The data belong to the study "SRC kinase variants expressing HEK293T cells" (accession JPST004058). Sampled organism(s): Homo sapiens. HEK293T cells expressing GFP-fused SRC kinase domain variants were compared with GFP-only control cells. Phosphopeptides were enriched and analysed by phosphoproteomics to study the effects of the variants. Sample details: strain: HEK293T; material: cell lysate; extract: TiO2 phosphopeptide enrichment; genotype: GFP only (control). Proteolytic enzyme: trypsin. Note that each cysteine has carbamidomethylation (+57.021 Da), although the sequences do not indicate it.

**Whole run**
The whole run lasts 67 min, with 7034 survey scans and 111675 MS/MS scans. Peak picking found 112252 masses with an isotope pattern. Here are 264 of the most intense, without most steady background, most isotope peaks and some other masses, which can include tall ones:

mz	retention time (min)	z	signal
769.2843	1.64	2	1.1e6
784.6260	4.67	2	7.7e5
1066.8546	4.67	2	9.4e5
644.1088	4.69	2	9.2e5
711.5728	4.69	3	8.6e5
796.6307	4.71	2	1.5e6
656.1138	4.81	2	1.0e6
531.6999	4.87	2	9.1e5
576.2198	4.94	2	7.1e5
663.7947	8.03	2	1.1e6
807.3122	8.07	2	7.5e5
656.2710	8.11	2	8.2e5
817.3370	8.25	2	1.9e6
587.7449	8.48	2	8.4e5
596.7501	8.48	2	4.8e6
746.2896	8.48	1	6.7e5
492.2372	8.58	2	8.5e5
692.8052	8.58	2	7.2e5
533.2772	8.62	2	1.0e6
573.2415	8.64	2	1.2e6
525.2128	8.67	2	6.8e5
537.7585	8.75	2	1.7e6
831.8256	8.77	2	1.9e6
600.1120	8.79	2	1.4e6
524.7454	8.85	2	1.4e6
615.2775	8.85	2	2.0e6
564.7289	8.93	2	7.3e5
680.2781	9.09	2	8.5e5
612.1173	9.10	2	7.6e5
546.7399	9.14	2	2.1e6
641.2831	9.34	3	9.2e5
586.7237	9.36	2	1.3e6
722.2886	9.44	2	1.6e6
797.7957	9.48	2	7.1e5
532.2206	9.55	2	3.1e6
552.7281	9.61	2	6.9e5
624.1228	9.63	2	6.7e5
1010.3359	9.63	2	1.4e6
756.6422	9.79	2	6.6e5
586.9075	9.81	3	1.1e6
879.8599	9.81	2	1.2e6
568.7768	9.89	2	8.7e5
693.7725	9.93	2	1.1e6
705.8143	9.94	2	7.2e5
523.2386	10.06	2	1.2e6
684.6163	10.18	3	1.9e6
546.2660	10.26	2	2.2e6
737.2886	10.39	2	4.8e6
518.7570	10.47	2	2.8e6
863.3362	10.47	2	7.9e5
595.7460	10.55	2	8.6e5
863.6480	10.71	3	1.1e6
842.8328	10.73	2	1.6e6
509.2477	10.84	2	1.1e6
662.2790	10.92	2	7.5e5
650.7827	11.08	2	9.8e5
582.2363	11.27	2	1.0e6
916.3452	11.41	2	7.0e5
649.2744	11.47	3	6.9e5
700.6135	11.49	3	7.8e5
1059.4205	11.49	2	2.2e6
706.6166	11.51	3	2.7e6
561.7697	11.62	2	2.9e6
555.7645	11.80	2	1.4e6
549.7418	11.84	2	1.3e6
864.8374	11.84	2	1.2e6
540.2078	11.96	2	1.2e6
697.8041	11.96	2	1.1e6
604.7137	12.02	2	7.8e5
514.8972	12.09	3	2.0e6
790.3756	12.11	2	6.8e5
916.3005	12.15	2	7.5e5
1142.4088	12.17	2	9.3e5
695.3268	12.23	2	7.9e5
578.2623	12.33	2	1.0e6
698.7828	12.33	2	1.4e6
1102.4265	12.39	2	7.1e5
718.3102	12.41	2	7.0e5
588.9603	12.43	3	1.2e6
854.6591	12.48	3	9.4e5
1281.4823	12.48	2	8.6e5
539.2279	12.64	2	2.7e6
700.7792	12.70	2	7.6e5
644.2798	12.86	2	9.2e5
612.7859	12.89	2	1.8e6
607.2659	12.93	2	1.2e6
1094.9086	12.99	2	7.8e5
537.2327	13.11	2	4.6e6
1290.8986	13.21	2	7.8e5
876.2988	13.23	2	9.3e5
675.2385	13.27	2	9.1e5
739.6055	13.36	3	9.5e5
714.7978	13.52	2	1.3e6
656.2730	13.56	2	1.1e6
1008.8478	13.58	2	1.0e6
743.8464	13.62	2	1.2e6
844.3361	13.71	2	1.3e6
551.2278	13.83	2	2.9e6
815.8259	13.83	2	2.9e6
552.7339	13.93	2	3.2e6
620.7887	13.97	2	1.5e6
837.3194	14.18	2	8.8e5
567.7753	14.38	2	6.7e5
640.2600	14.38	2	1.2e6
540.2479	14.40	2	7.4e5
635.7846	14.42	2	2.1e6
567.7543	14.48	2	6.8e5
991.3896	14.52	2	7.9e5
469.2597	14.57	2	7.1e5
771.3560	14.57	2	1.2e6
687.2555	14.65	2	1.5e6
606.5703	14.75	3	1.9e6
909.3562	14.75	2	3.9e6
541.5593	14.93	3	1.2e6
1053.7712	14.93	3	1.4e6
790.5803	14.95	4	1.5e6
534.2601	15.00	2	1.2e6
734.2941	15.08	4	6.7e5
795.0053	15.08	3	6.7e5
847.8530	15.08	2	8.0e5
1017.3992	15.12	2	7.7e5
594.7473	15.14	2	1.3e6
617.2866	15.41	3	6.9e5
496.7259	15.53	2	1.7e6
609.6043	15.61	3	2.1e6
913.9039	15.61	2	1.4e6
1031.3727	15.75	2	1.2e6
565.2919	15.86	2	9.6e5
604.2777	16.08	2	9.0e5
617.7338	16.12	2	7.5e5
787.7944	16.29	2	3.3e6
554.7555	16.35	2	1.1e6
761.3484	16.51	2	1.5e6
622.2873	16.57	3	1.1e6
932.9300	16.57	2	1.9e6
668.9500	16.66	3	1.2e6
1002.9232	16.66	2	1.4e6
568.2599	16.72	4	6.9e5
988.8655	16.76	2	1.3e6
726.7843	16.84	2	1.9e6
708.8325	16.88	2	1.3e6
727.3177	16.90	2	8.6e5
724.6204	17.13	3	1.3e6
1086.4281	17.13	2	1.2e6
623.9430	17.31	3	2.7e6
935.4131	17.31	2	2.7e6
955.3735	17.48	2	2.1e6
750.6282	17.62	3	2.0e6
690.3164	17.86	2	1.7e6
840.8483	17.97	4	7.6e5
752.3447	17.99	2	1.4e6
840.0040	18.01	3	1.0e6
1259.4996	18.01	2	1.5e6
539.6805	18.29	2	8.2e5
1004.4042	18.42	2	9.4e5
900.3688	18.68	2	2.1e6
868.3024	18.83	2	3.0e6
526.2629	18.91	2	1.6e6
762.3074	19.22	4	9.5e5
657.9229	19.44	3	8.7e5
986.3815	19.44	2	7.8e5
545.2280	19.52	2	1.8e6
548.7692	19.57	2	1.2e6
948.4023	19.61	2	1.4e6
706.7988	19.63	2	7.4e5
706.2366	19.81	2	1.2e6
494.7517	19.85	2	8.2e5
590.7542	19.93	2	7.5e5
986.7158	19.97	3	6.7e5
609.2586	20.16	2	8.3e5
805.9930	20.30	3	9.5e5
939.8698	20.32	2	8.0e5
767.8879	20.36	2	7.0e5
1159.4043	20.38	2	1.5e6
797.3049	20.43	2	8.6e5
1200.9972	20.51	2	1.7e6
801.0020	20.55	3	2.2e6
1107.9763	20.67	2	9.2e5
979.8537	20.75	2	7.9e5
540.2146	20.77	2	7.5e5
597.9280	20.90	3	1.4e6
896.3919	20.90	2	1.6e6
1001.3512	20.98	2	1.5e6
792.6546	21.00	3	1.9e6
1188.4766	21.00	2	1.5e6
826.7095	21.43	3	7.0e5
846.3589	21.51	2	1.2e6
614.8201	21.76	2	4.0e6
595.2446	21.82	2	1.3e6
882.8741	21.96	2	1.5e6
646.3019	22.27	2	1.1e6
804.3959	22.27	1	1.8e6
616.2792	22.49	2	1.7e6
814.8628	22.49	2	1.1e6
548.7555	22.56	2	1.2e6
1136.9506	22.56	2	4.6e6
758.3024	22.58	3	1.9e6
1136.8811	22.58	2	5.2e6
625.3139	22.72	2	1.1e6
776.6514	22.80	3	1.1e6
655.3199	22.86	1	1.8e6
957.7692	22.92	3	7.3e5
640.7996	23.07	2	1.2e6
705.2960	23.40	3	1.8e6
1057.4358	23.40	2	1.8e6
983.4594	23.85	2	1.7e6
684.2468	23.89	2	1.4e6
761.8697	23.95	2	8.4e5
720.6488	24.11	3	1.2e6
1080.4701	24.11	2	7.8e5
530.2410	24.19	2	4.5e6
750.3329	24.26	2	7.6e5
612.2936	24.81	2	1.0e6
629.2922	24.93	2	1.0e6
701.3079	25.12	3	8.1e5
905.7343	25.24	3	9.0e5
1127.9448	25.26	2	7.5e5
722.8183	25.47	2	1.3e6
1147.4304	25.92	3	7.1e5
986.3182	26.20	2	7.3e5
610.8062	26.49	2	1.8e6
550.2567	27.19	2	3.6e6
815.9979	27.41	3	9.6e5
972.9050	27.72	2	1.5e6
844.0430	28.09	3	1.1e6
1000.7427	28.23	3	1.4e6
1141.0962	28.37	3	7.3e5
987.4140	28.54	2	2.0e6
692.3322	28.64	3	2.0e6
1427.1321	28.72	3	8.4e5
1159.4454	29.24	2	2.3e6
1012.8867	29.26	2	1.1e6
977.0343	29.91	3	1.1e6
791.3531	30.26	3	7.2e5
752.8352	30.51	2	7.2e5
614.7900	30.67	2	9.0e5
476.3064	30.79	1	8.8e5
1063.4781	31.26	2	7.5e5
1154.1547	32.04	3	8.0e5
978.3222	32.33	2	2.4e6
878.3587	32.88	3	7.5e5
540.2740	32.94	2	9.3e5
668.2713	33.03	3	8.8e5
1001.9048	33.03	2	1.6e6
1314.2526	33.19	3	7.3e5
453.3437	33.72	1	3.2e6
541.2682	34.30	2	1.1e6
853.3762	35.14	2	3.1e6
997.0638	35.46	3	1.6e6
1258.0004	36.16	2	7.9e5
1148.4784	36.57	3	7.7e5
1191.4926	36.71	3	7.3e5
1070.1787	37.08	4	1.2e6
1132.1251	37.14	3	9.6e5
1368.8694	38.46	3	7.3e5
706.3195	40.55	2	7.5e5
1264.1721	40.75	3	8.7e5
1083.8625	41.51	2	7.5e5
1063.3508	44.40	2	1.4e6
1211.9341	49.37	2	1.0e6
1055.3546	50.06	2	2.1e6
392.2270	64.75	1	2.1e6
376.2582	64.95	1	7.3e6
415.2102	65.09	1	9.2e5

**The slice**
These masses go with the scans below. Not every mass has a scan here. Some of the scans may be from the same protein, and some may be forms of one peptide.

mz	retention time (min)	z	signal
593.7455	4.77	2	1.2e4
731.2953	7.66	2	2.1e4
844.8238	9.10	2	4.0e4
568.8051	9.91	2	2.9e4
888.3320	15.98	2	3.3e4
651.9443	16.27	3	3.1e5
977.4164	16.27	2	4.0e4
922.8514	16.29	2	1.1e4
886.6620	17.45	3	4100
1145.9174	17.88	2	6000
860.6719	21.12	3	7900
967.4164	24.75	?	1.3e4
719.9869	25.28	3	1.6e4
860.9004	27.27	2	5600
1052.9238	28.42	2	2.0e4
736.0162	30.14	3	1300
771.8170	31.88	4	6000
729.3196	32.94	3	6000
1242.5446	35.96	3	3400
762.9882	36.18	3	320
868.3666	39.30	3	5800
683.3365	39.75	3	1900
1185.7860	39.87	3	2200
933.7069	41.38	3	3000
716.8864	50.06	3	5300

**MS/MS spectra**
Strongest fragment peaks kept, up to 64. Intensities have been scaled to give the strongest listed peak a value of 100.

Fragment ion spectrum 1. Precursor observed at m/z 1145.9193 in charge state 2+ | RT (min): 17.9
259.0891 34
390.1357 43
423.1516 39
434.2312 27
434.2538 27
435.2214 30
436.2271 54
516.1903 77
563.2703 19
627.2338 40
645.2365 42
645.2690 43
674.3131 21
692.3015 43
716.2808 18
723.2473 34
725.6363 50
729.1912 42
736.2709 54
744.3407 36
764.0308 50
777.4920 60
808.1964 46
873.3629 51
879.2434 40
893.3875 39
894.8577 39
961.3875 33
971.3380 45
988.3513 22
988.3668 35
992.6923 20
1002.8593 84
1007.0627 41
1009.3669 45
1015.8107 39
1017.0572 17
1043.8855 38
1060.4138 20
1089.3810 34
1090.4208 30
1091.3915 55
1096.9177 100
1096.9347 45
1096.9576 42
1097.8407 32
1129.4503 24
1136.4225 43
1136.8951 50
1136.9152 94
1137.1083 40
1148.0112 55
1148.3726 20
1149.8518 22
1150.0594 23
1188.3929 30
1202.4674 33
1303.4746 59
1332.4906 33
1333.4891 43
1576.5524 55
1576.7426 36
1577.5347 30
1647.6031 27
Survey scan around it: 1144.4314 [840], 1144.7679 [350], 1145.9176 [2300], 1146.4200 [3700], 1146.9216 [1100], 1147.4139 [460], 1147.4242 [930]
Identified fragments: 434.2312 (y4) | 563.2703 (y5) | 692.3015 (y6) | 988.3513 (y8) | 1202.4674 (y10) | 259.0891 (b2) | 516.1903 (b4) | 645.2365 (b5) | 716.2808 (b6) | 1089.3810 (b9) | 1303.4746 (b11) | 971.3380 (y8-NH3) | 627.2338 (b5-H2O) | 1096.9347 (prec-H3PO4 2+) | 1136.9152 (prec-H2O 2+)
Leading candidate: EEEQEADEEDVS(+79.97)EEEAESK
Match probability: 98%
Alternative assignments: nothing close
Source protein: Thioredoxin-related transmembrane protein 1 (TMX1, Q9H3N1)

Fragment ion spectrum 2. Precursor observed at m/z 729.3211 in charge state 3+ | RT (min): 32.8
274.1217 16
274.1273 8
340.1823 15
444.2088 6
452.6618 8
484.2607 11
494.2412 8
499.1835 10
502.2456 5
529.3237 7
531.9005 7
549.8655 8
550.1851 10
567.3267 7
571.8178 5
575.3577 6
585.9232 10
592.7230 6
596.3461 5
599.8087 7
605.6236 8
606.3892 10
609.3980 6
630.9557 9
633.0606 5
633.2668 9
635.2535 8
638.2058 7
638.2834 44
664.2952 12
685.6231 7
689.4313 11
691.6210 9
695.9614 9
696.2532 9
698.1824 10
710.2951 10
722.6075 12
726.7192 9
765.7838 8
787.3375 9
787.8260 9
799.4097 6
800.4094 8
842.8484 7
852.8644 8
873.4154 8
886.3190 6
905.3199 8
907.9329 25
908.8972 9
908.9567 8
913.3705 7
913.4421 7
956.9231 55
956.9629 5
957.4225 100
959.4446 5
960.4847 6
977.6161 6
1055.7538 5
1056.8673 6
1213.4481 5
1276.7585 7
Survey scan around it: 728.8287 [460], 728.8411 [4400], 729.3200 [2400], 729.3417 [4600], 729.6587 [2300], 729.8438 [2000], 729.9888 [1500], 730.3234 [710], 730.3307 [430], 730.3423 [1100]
Identified fragments: 494.2412 (y4) | 452.6618 (y7 2+) | 787.3375 (y13 2+) | 956.9231 (y16 2+) | 638.2834 (y16 3+) | 274.1217 (b2) | 484.2607 (b4) | 886.3190 (y7-H2O) | 842.8484 (y14-H2O 2+) | 907.9329 (y16-H3PO4 2+) | 957.4225 (b17-H3PO4 2+)
Leading candidate: LCPIEPDKSELENS(+79.97)GFDR
Match probability: 80%
Alternative assignments: LCPIEPDKS(+79.97)ELENSGFDR (10%)
Source protein: Ubiquitin carboxyl-terminal hydrolase 37 (USP37, Q86T82)

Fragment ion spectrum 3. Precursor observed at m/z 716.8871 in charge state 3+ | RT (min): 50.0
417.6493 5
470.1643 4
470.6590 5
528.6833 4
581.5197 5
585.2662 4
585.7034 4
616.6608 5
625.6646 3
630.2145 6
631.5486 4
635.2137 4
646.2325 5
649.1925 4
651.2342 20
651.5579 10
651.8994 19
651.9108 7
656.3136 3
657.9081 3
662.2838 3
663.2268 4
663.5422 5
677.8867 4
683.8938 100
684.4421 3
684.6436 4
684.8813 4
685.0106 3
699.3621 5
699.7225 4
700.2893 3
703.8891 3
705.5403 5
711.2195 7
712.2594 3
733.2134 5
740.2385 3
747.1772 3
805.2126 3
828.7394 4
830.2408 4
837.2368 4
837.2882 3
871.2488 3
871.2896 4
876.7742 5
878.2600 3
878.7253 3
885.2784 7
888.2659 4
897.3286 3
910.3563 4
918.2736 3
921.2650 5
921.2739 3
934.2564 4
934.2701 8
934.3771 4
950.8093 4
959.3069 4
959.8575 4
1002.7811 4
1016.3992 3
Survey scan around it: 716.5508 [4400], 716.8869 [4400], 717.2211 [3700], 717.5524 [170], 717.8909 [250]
Identified fragments: nothing assigned
Leading candidate: no confident match

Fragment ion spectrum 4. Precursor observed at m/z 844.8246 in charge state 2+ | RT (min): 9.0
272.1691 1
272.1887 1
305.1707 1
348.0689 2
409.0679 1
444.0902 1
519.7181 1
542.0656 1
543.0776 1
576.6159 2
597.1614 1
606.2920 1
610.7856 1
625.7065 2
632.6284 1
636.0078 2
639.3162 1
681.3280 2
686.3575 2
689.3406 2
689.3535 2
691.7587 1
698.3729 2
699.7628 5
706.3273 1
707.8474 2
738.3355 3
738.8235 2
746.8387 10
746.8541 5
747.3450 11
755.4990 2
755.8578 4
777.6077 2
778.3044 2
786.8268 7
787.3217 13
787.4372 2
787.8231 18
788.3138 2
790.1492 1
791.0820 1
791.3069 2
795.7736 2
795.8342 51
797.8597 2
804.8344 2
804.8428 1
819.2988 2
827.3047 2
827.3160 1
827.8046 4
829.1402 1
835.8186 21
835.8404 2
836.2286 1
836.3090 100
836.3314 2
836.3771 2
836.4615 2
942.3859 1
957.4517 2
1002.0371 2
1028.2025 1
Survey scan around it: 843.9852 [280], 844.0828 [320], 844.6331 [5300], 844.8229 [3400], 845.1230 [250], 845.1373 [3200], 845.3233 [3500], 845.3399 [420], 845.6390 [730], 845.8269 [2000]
Identified fragments: nothing assigned
Leading candidate: unidentified

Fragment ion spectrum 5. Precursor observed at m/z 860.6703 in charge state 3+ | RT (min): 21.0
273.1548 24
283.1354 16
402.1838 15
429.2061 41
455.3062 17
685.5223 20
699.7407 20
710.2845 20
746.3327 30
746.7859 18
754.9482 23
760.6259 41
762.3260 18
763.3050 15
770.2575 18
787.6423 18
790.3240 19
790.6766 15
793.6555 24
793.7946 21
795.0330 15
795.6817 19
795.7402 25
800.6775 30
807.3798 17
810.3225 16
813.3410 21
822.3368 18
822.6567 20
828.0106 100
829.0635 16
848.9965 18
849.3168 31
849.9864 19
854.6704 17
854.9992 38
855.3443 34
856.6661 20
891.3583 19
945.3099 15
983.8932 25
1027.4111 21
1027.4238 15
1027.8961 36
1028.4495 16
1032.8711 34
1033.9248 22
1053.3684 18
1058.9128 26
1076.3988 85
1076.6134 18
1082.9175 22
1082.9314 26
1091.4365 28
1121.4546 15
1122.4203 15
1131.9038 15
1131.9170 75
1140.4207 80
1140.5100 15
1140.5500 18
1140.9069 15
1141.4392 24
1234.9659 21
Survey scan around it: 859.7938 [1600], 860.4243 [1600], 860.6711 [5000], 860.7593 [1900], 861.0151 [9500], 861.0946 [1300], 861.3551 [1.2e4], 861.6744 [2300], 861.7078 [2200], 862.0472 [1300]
Identified fragments: 1032.8711 (y17 2+) | 1076.3988 (y18 2+) | 1140.4207 (y19 2+) | 760.6259 (y19 3+) | 822.6567 (y21 3+) | 429.2061 (b4) | 790.3240 (y13-NH3 2+) | 983.8932 (y17-H3PO4 2+) | 1027.4111 (y18-H3PO4 2+) | 1091.4365 (y19-H3PO4 2+) | 1131.9170 (y19-NH3 2+) | 283.1354 (b3-H2O) | 1053.3684 (b10-H2O) | 273.1548 (a3) | 828.0106 (prec-H3PO4 3+) | 854.6704 (prec-H2O 3+) | 854.9992 (prec-NH3 3+)
Leading candidate: NSVQSGES(+79.97)DSDEEEES(+79.97)KEPPIK
Match probability: 25%
Alternative assignments: NSVQSGESDS(+79.97)DEEEES(+79.97)KEPPIK (25%); NSVQSGES(+79.97)DS(+79.97)DEEEESKEPPIK (5%)
Source protein: E3 ubiquitin-protein ligase MYCBP2 (MYCBP2, O75592), if the peptide is right

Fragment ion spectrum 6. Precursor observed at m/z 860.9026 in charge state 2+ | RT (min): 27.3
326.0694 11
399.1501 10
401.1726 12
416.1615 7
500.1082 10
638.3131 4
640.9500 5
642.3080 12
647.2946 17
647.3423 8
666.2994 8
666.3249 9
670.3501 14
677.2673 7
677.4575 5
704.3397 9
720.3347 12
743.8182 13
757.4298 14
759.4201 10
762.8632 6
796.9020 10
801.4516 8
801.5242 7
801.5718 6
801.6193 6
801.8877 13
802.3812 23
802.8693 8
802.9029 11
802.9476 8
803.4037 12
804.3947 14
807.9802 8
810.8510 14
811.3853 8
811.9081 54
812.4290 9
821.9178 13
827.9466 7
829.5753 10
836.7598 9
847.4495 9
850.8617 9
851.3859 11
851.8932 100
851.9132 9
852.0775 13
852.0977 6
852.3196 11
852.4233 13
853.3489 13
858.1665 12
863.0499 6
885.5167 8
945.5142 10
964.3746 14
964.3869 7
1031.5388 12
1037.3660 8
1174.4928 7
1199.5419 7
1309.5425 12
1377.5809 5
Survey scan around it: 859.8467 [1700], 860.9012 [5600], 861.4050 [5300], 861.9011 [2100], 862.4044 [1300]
Identified fragments: 757.4298 (y7) | 885.5167 (y8) | 964.3746 (b9) | 1174.4928 (b11) | 811.9081 (prec-H3PO4 2+) | 851.8932 (prec-H2O 2+)
Leading candidate: EGQAGS(+79.97)PEKPLSDLGR
Match probability: 40%
Alternative assignments: nothing close
Source protein: Histone acetyltransferase KAT6A (KAT6A, Q92794) (or a close relative), if the peptide is right

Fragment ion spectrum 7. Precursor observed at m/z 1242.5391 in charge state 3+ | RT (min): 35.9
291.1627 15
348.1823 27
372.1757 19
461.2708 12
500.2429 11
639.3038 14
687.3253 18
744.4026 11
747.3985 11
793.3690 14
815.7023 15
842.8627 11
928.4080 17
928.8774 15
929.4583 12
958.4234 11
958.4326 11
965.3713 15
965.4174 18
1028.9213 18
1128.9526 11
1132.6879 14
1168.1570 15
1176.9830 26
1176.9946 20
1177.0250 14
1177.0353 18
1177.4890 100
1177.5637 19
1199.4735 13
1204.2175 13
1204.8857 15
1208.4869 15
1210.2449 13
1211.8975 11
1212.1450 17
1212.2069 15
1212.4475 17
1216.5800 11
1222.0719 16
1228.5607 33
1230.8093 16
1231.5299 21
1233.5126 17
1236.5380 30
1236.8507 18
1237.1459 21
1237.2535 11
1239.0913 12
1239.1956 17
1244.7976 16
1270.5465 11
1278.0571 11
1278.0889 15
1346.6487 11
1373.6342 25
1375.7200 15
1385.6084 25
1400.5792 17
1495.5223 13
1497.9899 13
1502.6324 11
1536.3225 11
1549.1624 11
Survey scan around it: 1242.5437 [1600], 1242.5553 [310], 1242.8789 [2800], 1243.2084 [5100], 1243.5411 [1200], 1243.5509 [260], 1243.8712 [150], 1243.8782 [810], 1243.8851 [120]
Identified fragments: 291.1627 (y3) | 348.1823 (y4) | 461.2708 (y5) | 744.4026 (y8) | 929.4583 (y10) | 1176.9946 (y23 2+) | 1233.5126 (y24 2+) | 1549.1624 (y30 2+) | 372.1757 (b3) | 500.2429 (b4) | 958.4326 (b8) | 1373.6342 (b12) | 1385.6084 (y14-H2O) | 793.3690 (y16-H3PO4 2+) | 1236.5380 (prec-H2O 3+) | 1236.8507 (prec-NH3 3+)
Leading candidate: IEEQELSENTSLPAEEAN(+0.98)GS(+79.97)LSEEEANGPELGSGK
Match probability: 75%
Alternative assignments: IEEQELSENTSLPAEEANGSLS(+79.97)EEEANGPELGSGK picked at isotope +1 (5%); IEEQELSENTSLPAEEANGS(+79.97)LSEEEAN(+0.98)GPELGSGK (5%)
Source protein: Telomerase Cajal body protein 1 (WRAP53, Q9BUR4)

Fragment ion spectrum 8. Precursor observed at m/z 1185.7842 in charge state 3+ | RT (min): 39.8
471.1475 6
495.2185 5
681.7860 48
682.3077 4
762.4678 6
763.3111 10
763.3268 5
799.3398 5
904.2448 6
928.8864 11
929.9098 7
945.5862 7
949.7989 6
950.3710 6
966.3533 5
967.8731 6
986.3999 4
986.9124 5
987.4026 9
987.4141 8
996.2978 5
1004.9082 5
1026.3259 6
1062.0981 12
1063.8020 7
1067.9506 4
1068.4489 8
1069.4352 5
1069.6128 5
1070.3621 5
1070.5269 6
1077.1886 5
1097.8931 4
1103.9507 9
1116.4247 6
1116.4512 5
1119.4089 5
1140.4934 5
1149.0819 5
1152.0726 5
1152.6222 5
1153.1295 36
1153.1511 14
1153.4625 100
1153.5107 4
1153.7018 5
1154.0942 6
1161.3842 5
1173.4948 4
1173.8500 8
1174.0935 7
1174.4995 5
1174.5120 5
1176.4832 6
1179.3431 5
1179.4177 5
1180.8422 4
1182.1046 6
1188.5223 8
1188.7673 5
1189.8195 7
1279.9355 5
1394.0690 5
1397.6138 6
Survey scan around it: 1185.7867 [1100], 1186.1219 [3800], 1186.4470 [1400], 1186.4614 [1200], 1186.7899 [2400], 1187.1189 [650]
Identified fragments: 681.7860 (y12 2+) | 763.3111 (y13 2+) | 928.8864 (y16 2+) | 986.3999 (y17 2+) | 495.2185 (int. PYAY)
Leading candidate: (+42.01)-SYPADDYES(+79.97)EAAYDPYAYPSDYDMHTGDPK
Match probability: 20%
Alternative assignments: (+42.01)-S(+79.97)YPADDYESEAAYDPYAYPSDYDMHTGDPK (10%); (+42.01)-SYPADDY(+79.97)ESEAAYDPYAYPSDYDMHTGDPK (10%); (+42.01)-SY(+79.97)PADDYESEAAYDPYAYPSDYDMHTGDPK (5%)
Source protein: Eukaryotic translation initiation factor 3 subunit L (EIF3L, Q9Y262), if the peptide is right

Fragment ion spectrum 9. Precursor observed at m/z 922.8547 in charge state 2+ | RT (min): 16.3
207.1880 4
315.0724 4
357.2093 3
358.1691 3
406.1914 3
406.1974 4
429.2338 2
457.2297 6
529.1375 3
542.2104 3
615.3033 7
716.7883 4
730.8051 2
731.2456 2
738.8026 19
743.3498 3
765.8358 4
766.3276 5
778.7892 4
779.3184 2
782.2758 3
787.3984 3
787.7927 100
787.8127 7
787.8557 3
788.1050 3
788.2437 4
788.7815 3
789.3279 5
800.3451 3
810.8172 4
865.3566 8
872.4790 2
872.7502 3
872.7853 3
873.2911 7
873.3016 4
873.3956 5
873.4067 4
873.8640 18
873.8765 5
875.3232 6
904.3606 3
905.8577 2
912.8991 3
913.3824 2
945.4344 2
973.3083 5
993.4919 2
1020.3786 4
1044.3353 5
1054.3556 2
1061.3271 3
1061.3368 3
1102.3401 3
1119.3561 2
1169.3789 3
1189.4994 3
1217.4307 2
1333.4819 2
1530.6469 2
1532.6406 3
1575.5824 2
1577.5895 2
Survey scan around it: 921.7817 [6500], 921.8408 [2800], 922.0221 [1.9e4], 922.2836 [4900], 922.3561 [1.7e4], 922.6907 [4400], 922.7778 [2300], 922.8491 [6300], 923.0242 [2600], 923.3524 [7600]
Identified fragments: 973.3083 (y8) | 1102.3401 (y9) | 357.2093 (b3) | 615.3033 (b5) | 743.3498 (b6) | 1530.6469 (b13) | 765.8358 (b13 2+) | 875.3232 (y8-H3PO4) | 800.3451 (b14-H3PO4 2+) | 873.8640 (prec-H3PO4 2+)
Leading candidate: KVEEEQEADEEDVS(+79.97)E
Match probability: 55%
Alternative assignments: nothing close
Source protein: Thioredoxin-related transmembrane protein 1 (TMX1, Q9H3N1), if the peptide is right

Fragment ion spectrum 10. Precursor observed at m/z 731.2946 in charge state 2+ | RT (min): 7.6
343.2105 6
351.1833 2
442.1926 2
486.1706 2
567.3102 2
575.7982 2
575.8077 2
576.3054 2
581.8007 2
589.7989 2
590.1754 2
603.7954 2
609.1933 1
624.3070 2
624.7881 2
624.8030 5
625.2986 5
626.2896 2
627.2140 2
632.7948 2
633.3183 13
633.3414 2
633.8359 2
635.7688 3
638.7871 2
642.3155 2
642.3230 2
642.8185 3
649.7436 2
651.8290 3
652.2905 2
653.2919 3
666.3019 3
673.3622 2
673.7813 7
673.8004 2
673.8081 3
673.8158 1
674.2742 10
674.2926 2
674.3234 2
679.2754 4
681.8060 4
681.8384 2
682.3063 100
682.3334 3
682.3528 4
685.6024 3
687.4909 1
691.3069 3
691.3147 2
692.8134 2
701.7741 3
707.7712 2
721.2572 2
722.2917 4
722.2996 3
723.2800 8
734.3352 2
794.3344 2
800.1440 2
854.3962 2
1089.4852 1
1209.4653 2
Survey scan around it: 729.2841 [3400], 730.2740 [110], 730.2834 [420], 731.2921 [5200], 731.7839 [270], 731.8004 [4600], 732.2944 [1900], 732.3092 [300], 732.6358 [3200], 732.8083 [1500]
Identified fragments: 343.2105 (y3) | 666.3019 (y5) | 673.7813 (y10 2+) | 624.7881 (y10-H3PO4 2+) | 854.3962 (b7-H3PO4) | 682.3063 (prec-H3PO4 2+) | 722.2917 (prec-H2O 2+)
Leading candidate: DGHRYS(+79.97)RS(+79.97)PAR
Match probability: 75%
Alternative assignments: DGHRY(+79.97)SRS(+79.97)PAR (10%)
Source protein: CLK4-associating serine/arginine rich protein (CLASRP, Q8N2M8)

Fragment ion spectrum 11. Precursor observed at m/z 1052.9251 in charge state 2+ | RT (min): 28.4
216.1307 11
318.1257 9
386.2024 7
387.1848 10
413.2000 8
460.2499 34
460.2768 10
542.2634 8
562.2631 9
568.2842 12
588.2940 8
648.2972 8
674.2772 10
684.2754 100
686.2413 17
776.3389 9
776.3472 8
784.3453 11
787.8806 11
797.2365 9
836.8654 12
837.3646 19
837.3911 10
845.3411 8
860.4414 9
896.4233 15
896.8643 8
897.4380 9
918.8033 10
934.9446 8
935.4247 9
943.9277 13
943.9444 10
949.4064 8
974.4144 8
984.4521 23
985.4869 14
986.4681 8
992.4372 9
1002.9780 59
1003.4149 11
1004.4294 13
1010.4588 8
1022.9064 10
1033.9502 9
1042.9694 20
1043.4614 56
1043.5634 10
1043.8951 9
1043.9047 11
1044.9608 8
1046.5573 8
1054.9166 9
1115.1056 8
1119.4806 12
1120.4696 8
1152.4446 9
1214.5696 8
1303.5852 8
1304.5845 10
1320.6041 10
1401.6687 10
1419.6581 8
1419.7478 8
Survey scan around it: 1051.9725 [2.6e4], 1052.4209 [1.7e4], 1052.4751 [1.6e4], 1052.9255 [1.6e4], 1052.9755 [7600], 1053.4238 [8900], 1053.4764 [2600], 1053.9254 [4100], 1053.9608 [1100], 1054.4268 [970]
Identified fragments: 562.2631 (y5) | 216.1307 (b2) | 686.2413 (b6) | 386.2024 (b4-H2O) | 387.1848 (b4-NH3) | 1003.4149 (prec-H3PO4 2+) | 1043.9047 (prec-NH3 2+)
Leading candidate: KSSTS(+79.97)DWPTDNQDGWDGK picked at isotope +1
Match probability: 15%
Alternative assignments: KSS(+79.97)TSDWPTDNQDGWDGK picked at isotope +1 (15%); KSST(+79.97)SDWPTDNQDGWDGK picked at isotope +1 (10%); KS(+79.97)STSDWPTDNQDGWDGK picked at isotope +1 (10%)
Source protein: Histone acetyltransferase KAT6A (KAT6A, Q92794), if the peptide is right

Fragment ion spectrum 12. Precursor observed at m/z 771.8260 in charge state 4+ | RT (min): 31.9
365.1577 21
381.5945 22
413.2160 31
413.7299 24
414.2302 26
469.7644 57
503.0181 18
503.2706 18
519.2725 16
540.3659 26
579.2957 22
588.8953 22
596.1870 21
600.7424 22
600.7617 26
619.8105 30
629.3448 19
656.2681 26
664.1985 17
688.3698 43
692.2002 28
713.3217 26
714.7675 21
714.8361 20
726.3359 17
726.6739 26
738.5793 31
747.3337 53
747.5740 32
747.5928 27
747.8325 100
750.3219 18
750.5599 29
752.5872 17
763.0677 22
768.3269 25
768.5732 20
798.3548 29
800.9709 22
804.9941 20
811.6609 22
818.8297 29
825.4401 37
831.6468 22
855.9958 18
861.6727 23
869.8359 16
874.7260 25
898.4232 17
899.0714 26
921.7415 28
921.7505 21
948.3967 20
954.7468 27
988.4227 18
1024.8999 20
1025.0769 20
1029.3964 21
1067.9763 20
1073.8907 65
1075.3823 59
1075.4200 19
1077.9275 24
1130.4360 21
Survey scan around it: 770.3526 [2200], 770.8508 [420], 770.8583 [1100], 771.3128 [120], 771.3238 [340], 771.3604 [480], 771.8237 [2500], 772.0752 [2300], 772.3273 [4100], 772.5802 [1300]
Identified fragments: 688.3698 (y6) | 825.4401 (y7) | 413.2160 (y7 2+) | 469.7644 (y8 2+) | 619.8105 (y12 2+) | 726.3359 (y19 3+) | 798.3548 (y21 3+) | 874.7260 (y23 3+) | 692.2002 (b6) | 1073.8907 (b19 2+) | 1130.4360 (b20 2+) | 365.1577 (b4-H3PO4) | 1024.8999 (b19-H3PO4 2+) | 747.3337 (prec-H3PO4 4+) | 726.6739 (y19 3+ isotope)
Leading candidate: S(+79.97)HSANDSEEFFREDDGGADLHNATNLR
Match probability: 75%
Alternative assignments: SHS(+79.97)ANDSEEFFREDDGGADLHNATNLR (15%)
Source protein: Uncharacterized protein KIAA0930 (KIAA0930, Q6ICG6)

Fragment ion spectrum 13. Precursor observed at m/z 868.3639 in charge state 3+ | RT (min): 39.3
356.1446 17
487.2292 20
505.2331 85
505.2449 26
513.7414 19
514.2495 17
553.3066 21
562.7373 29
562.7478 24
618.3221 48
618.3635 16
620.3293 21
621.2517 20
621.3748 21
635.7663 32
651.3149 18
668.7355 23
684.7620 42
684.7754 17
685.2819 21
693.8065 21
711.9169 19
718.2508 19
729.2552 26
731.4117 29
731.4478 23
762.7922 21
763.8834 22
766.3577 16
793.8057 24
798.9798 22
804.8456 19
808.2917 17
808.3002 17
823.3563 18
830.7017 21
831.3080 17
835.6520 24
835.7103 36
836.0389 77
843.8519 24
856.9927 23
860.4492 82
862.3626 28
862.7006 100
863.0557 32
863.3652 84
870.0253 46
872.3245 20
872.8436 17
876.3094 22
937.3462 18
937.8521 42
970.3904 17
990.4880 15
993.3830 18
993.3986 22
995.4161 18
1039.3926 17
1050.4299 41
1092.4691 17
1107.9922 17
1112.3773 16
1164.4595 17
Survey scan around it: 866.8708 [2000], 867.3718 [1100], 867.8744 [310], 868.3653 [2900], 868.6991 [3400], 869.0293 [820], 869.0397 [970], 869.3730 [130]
Identified fragments: 505.2331 (y4) | 618.3221 (y5) | 731.4117 (y6) | 860.4492 (y7) | 804.8456 (y13 2+) | 995.4161 (b8) | 562.7373 (b9 2+) | 684.7754 (b11 2+) | 872.3245 (b14 2+) | 993.3830 (b16 2+) | 1164.4595 (b19 2+) | 487.2292 (y4-H2O) | 513.7414 (b9-H3PO4 2+) | 835.7103 (prec-H3PO4 3+) | 862.3626 (prec-H2O 3+) | 862.7006 (prec-NH3 3+) | 685.2819 (b11 2+ isotope) | 836.0389 (prec-H3PO4 3+ isotope)
Leading candidate: KREEGS(+79.97)DIEDEDMEELLNDTR
Match probability: 90%
Alternative assignments: nothing close
Source protein: ATP-dependent RNA helicase DDX55 (DDX55, Q8NHQ9)

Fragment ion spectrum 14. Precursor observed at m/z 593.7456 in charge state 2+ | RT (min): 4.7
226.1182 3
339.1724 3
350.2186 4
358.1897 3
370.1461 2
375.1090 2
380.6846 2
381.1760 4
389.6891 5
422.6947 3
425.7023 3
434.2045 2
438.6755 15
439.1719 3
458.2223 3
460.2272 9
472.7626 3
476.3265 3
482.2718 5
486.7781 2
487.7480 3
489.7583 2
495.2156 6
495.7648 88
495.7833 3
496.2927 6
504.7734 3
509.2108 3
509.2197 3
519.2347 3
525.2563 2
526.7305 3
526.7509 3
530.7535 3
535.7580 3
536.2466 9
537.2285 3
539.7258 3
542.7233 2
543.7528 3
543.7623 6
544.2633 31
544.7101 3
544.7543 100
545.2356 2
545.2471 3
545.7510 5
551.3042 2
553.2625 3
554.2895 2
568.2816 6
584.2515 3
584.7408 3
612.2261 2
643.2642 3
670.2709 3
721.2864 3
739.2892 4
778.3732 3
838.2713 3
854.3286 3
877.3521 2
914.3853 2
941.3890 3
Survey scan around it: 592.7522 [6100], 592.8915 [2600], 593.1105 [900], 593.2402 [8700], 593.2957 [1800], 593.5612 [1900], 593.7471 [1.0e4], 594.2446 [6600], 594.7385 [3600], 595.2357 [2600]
Identified fragments: nothing assigned
Leading candidate: none found

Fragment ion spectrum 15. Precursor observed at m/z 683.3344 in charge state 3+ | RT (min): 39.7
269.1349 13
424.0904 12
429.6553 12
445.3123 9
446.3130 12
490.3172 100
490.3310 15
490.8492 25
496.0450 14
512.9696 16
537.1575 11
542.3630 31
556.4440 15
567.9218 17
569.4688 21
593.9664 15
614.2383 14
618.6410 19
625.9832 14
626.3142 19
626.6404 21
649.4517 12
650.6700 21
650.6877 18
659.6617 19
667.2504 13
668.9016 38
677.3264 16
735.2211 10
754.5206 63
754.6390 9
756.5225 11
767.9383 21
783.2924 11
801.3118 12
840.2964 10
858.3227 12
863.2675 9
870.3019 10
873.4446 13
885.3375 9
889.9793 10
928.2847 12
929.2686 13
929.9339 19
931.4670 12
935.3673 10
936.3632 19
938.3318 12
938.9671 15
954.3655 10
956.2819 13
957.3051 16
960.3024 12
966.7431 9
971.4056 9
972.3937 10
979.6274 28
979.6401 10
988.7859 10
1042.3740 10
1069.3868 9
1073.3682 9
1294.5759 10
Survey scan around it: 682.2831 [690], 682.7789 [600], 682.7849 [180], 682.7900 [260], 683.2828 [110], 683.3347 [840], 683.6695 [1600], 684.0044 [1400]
Identified fragments: 445.3123 (y4) | 542.3630 (y5) | 754.5206 (y7) | 979.6274 (y9) | 490.3172 (y9 2+) | 668.9016 (y12 2+) | 956.2819 (b8) | 1069.3868 (b9) | 767.9383 (y14-H3PO4 2+) | 929.9339 (y16-NH3 2+) | 614.2383 (b6-H3PO4) | 858.3227 (b8-H3PO4) | 971.4056 (b9-H3PO4) | 928.2847 (a8) | 650.6700 (prec-H3PO4 3+) | 677.3264 (prec-H2O 3+)
Leading candidate: ATNES(+79.97)EDEIPQLVPIGKK
Match probability: 75%
Alternative assignments: AT(+79.97)NESEDEIPQLVPIGKK (15%)
Source protein: Ribosomal L1 domain-containing protein 1 (RSL1D1, O76021)

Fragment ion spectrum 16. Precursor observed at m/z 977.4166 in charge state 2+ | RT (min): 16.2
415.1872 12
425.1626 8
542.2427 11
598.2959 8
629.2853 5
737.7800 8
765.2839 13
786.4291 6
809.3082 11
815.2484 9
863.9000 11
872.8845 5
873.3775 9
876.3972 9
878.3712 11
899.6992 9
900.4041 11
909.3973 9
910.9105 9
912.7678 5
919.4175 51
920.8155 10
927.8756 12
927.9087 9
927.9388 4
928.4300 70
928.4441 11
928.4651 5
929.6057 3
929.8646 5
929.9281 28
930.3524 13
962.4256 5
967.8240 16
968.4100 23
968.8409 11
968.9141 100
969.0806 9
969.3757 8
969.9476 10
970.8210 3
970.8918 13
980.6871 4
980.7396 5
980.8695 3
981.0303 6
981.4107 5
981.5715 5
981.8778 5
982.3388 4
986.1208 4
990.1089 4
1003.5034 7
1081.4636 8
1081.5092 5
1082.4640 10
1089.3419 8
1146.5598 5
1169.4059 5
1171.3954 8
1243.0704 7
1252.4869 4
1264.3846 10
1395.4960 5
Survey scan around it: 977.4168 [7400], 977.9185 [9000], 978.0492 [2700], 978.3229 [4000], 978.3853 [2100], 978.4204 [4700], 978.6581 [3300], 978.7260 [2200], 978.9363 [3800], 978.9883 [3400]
Identified fragments: 1081.4636 (y8) | 415.1872 (b3) | 629.2853 (b5) | 1169.4059 (b9) | 1395.4960 (b11) | 863.9000 (y14-H3PO4 2+) | 928.4300 (prec-H3PO4 2+) | 968.4100 (prec-H2O 2+) | 968.9141 (prec-NH3 2+) | 1082.4640 (y8 isotope)
Leading candidate: EREVDEDS(+79.97)EPEREVR
Match probability: 90%
Alternative assignments: nothing close
Source protein: Ubiquitin carboxyl-terminal hydrolase 39 (USP39, Q53GS9)

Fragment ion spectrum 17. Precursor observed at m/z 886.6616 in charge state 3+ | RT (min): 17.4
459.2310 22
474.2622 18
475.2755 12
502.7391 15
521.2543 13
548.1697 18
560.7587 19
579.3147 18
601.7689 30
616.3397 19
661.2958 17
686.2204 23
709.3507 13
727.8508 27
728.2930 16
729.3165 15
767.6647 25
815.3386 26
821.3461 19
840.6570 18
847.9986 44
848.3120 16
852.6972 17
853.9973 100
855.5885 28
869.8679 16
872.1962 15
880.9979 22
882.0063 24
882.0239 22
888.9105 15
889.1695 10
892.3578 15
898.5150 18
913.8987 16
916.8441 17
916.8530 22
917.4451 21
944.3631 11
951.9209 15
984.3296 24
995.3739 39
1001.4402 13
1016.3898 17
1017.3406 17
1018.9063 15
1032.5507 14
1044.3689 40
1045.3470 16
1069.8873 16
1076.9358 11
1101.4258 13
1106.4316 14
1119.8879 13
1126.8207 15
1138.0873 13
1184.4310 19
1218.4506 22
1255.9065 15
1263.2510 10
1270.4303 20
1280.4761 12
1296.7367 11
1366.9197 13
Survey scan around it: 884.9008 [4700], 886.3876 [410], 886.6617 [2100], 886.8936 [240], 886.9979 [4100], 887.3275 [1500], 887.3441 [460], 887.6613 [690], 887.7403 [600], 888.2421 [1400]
Identified fragments: nothing assigned
Leading candidate: unknown

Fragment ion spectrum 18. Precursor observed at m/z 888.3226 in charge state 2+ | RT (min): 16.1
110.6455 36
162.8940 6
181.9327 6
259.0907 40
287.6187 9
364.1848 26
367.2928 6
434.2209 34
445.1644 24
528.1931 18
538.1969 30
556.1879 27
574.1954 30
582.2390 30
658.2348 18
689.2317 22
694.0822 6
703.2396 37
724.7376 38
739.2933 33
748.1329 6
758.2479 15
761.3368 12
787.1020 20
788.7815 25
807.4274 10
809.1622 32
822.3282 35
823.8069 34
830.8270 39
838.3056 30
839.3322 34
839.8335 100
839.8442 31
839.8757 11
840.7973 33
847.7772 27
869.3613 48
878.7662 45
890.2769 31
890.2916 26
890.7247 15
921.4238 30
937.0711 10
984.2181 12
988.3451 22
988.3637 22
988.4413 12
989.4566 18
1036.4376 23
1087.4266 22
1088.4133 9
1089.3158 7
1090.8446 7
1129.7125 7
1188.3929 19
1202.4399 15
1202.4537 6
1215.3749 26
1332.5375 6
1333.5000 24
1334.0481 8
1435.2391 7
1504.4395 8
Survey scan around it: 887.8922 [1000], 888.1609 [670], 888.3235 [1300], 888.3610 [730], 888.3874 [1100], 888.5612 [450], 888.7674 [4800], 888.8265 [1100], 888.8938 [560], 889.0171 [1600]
Identified fragments: 988.3451 (y8) | 1087.4266 (y9) | 1202.4399 (y10) | 823.8069 (y14 2+) | 445.1644 (b4) | 574.1954 (b5) | 689.2317 (b6) | 1333.5000 (b12) | 989.4566 (y9-H3PO4) | 739.2933 (y13-H3PO4 2+) | 556.1879 (b5-H2O) | 839.3322 (prec-H3PO4 2+)
Leading candidate: EADEEDVSEEEAES(+79.97)K
Match probability: 65%
Alternative assignments: EADEEDVS(+79.97)EEEAESK (35%)
Source protein: Thioredoxin-related transmembrane protein 1 (TMX1, Q9H3N1)

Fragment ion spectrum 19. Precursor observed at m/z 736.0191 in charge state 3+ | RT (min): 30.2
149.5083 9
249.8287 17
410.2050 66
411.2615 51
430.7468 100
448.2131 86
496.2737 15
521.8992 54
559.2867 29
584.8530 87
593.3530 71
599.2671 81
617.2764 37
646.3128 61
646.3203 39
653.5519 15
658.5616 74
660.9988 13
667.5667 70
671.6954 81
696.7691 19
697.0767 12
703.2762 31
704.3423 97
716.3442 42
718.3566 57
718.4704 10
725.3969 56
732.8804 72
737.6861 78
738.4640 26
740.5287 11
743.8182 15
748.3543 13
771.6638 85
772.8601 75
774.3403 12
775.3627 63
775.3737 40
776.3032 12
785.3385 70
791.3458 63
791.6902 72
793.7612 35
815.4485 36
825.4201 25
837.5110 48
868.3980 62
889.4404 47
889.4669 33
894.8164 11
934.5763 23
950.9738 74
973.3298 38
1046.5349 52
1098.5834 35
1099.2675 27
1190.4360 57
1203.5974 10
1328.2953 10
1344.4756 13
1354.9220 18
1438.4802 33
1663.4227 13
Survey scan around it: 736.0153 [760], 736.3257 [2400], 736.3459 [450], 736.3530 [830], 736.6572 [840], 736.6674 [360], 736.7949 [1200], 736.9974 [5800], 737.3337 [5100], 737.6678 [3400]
Identified fragments: 559.2867 (y5) | 646.3128 (y6) | 775.3627 (y7) | 1098.5834 (y10) | 716.3442 (b13 2+)
Leading candidate: SDSQQAVKS(+79.97)PPLLESPDATR
Match probability: 45%
Alternative assignments: S(+79.97)DSQQAVKSPPLLESPDATR (10%); SDS(+79.97)QQAVKSPPLLESPDATR (5%)
Source protein: Sorting nexin-17 (SNX17, Q15036), if the peptide is right

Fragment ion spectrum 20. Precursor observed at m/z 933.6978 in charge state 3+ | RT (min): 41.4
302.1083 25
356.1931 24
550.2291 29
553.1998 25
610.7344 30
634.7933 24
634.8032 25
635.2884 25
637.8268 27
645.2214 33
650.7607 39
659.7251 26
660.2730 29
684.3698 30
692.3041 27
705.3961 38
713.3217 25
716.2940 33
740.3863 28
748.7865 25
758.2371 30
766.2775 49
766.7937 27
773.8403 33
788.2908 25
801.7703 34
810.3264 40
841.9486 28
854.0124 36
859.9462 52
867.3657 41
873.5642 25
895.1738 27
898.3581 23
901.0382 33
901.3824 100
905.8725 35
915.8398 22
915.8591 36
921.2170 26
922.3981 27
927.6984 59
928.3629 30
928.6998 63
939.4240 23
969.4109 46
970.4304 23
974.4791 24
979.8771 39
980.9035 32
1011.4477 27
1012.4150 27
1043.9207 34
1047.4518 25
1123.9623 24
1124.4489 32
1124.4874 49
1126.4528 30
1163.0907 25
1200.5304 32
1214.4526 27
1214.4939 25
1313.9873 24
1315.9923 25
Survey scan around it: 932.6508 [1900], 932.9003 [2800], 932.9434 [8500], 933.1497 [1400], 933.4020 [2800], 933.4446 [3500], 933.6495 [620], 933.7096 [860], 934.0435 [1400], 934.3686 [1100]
Identified fragments: 550.2291 (y4) | 969.4109 (y7) | 634.7933 (y9 2+) | 692.3041 (y10 2+) | 1123.9623 (y18 2+) | 1214.4526 (y19 2+) | 553.1998 (b4) | 766.2775 (b13 2+) | 915.8591 (b15 2+) | 979.8771 (b16 2+) | 1043.9207 (b17 2+) | 810.3264 (b14-H3PO4 2+) | 901.0382 (prec-H3PO4 3+) | 927.6984 (prec-H2O 3+)
Leading candidate: ENKT(+79.97)PEGS(+79.97)QGEVDWLQQYDMER
Match probability: 90%
Alternative assignments: nothing close
Source protein: Ubiquitin carboxyl-terminal hydrolase 37 (USP37, Q86T82)

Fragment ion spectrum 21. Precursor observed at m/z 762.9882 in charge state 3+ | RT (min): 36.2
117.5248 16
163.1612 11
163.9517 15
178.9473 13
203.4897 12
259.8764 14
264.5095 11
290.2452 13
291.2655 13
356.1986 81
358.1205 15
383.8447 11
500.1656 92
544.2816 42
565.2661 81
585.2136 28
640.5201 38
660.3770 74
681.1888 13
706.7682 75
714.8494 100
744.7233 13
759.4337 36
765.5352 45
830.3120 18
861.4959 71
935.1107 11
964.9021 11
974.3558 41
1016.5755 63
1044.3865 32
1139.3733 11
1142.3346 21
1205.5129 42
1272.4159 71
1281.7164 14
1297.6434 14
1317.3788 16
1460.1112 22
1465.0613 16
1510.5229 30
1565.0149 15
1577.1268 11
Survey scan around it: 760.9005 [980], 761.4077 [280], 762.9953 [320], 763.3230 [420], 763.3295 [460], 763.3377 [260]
Identified fragments: 660.3770 (y8) | 759.4337 (y9) | 1016.5755 (y12) | 1142.3346 (b11) | 500.1656 (b5-H3PO4) | 1044.3865 (b11-H3PO4) | 1510.5229 (b15-H2O)
Leading candidate: GDS(+79.97)EEASGAEEEVGTVAAAATAGK
Match probability: 45%
Alternative assignments: GDSEEAS(+79.97)GAEEEVGTVAAAATAGK (15%)
Source protein: Sal-like protein 2 (SALL2, Q9Y467), if the peptide is right

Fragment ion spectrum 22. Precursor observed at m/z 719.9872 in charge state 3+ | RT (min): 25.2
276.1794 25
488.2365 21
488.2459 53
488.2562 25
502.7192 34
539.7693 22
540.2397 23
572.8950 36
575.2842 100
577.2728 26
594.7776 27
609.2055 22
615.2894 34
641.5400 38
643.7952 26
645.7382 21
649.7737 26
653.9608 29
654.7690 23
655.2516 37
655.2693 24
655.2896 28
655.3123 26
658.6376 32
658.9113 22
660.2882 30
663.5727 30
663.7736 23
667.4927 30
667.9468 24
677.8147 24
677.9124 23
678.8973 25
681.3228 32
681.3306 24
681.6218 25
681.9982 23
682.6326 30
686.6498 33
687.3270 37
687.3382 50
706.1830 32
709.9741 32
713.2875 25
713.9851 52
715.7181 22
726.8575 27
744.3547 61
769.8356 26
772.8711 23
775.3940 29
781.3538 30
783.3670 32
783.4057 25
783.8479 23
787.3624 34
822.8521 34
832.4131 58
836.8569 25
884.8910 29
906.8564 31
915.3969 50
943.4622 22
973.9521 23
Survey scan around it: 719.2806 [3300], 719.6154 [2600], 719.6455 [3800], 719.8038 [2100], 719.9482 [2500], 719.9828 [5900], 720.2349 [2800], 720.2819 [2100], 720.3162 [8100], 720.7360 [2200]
Identified fragments: 488.2459 (y4) | 575.2842 (y5) | 775.3940 (y7) | 832.4131 (y8) | 915.3969 (y17 2+) | 943.4622 (b9) | 663.7736 (b12 2+) | 594.7776 (y12-H3PO4 2+) | 973.9521 (y19-H3PO4 2+) | 654.7690 (b12-H2O 2+) | 655.2516 (b12-NH3 2+) | 687.3270 (prec-H3PO4 3+) | 713.9851 (prec-H2O 3+) | 655.2693 (b12-H2O 2+ isotope)
Leading candidate: LSQSVYHGAS(+79.97)SEGSLSPDTR
Match probability: 60%
Alternative assignments: LSQSVYHGASS(+79.97)EGSLSPDTR (25%)
Source protein: Actin-binding protein WASF3 (WASF3, Q9UPY6)

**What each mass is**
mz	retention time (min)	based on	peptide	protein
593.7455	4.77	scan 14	unlabelled	-
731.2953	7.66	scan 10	DGHRYS(+79.97)RS(+79.97)PAR (site uncertain)	CLASRP
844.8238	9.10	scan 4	unlabelled	-
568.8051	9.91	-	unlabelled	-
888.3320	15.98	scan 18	EADEEDVSEEEAES(+79.97)K (site uncertain)	TMX1
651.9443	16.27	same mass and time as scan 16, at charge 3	EREVDEDS(+79.97)EPEREVR	USP39
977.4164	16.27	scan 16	EREVDEDS(+79.97)EPEREVR	USP39
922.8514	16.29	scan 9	KVEEEQEADEEDVS(+79.97)E (uncertain)	TMX1, if the peptide is right
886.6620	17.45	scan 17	unlabelled	-
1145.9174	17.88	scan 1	EEEQEADEEDVS(+79.97)EEEAESK	TMX1
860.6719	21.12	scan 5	NSVQSGES(+79.97)DSDEEEES(+79.97)KEPPIK (only a guess)	MYCBP2, if the peptide is right
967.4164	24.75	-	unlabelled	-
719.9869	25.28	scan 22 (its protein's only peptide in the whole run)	LSQSVYHGAS(+79.97)SEGSLSPDTR (site uncertain)	WASF3 (rests on one peptide)
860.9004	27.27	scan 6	EGQAGS(+79.97)PEKPLSDLGR (only a guess)	KAT6A (or a close relative), if the peptide is right
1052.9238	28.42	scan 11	KSSTS(+79.97)DWPTDNQDGWDGK picked at isotope +1 (only a guess)	KAT6A, if the peptide is right
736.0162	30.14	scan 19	SDSQQAVKS(+79.97)PPLLESPDATR (only a guess)	SNX17, if the peptide is right
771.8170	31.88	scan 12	S(+79.97)HSANDSEEFFREDDGGADLHNATNLR (site uncertain)	KIAA0930
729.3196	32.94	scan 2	LCPIEPDKSELENS(+79.97)GFDR (site uncertain)	USP37
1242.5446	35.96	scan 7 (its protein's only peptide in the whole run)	IEEQELSENTSLPAEEAN(+0.98)GS(+79.97)LSEEEANGPELGSGK (modification uncertain)	WRAP53 (rests on one peptide)
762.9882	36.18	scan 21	GDS(+79.97)EEASGAEEEVGTVAAAATAGK (only a guess)	SALL2, if the peptide is right
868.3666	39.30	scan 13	KREEGS(+79.97)DIEDEDMEELLNDTR	DDX55
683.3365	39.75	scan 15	ATNES(+79.97)EDEIPQLVPIGKK (site uncertain)	RSL1D1
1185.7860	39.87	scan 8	(+42.01)-SYPADDYES(+79.97)EAAYDPYAYPSDYDMHTGDPK (only a guess)	EIF3L, if the peptide is right
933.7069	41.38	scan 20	ENKT(+79.97)PEGS(+79.97)QGEVDWLQQYDMER	USP37
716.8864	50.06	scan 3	unlabelled	-

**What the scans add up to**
- Scans 1 and 18: 2 peptides of Thioredoxin-related transmembrane protein 1 (TMX1, Q9H3N1). These scans cover residues 236-254 of its 280 residues. Scan 9 may belong here too.
- Scans 2 and 20: 2 peptides of Ubiquitin carboxyl-terminal hydrolase 37 (USP37, Q86T82). These scans cover residues 685-702 and 783-804 of its 979 residues.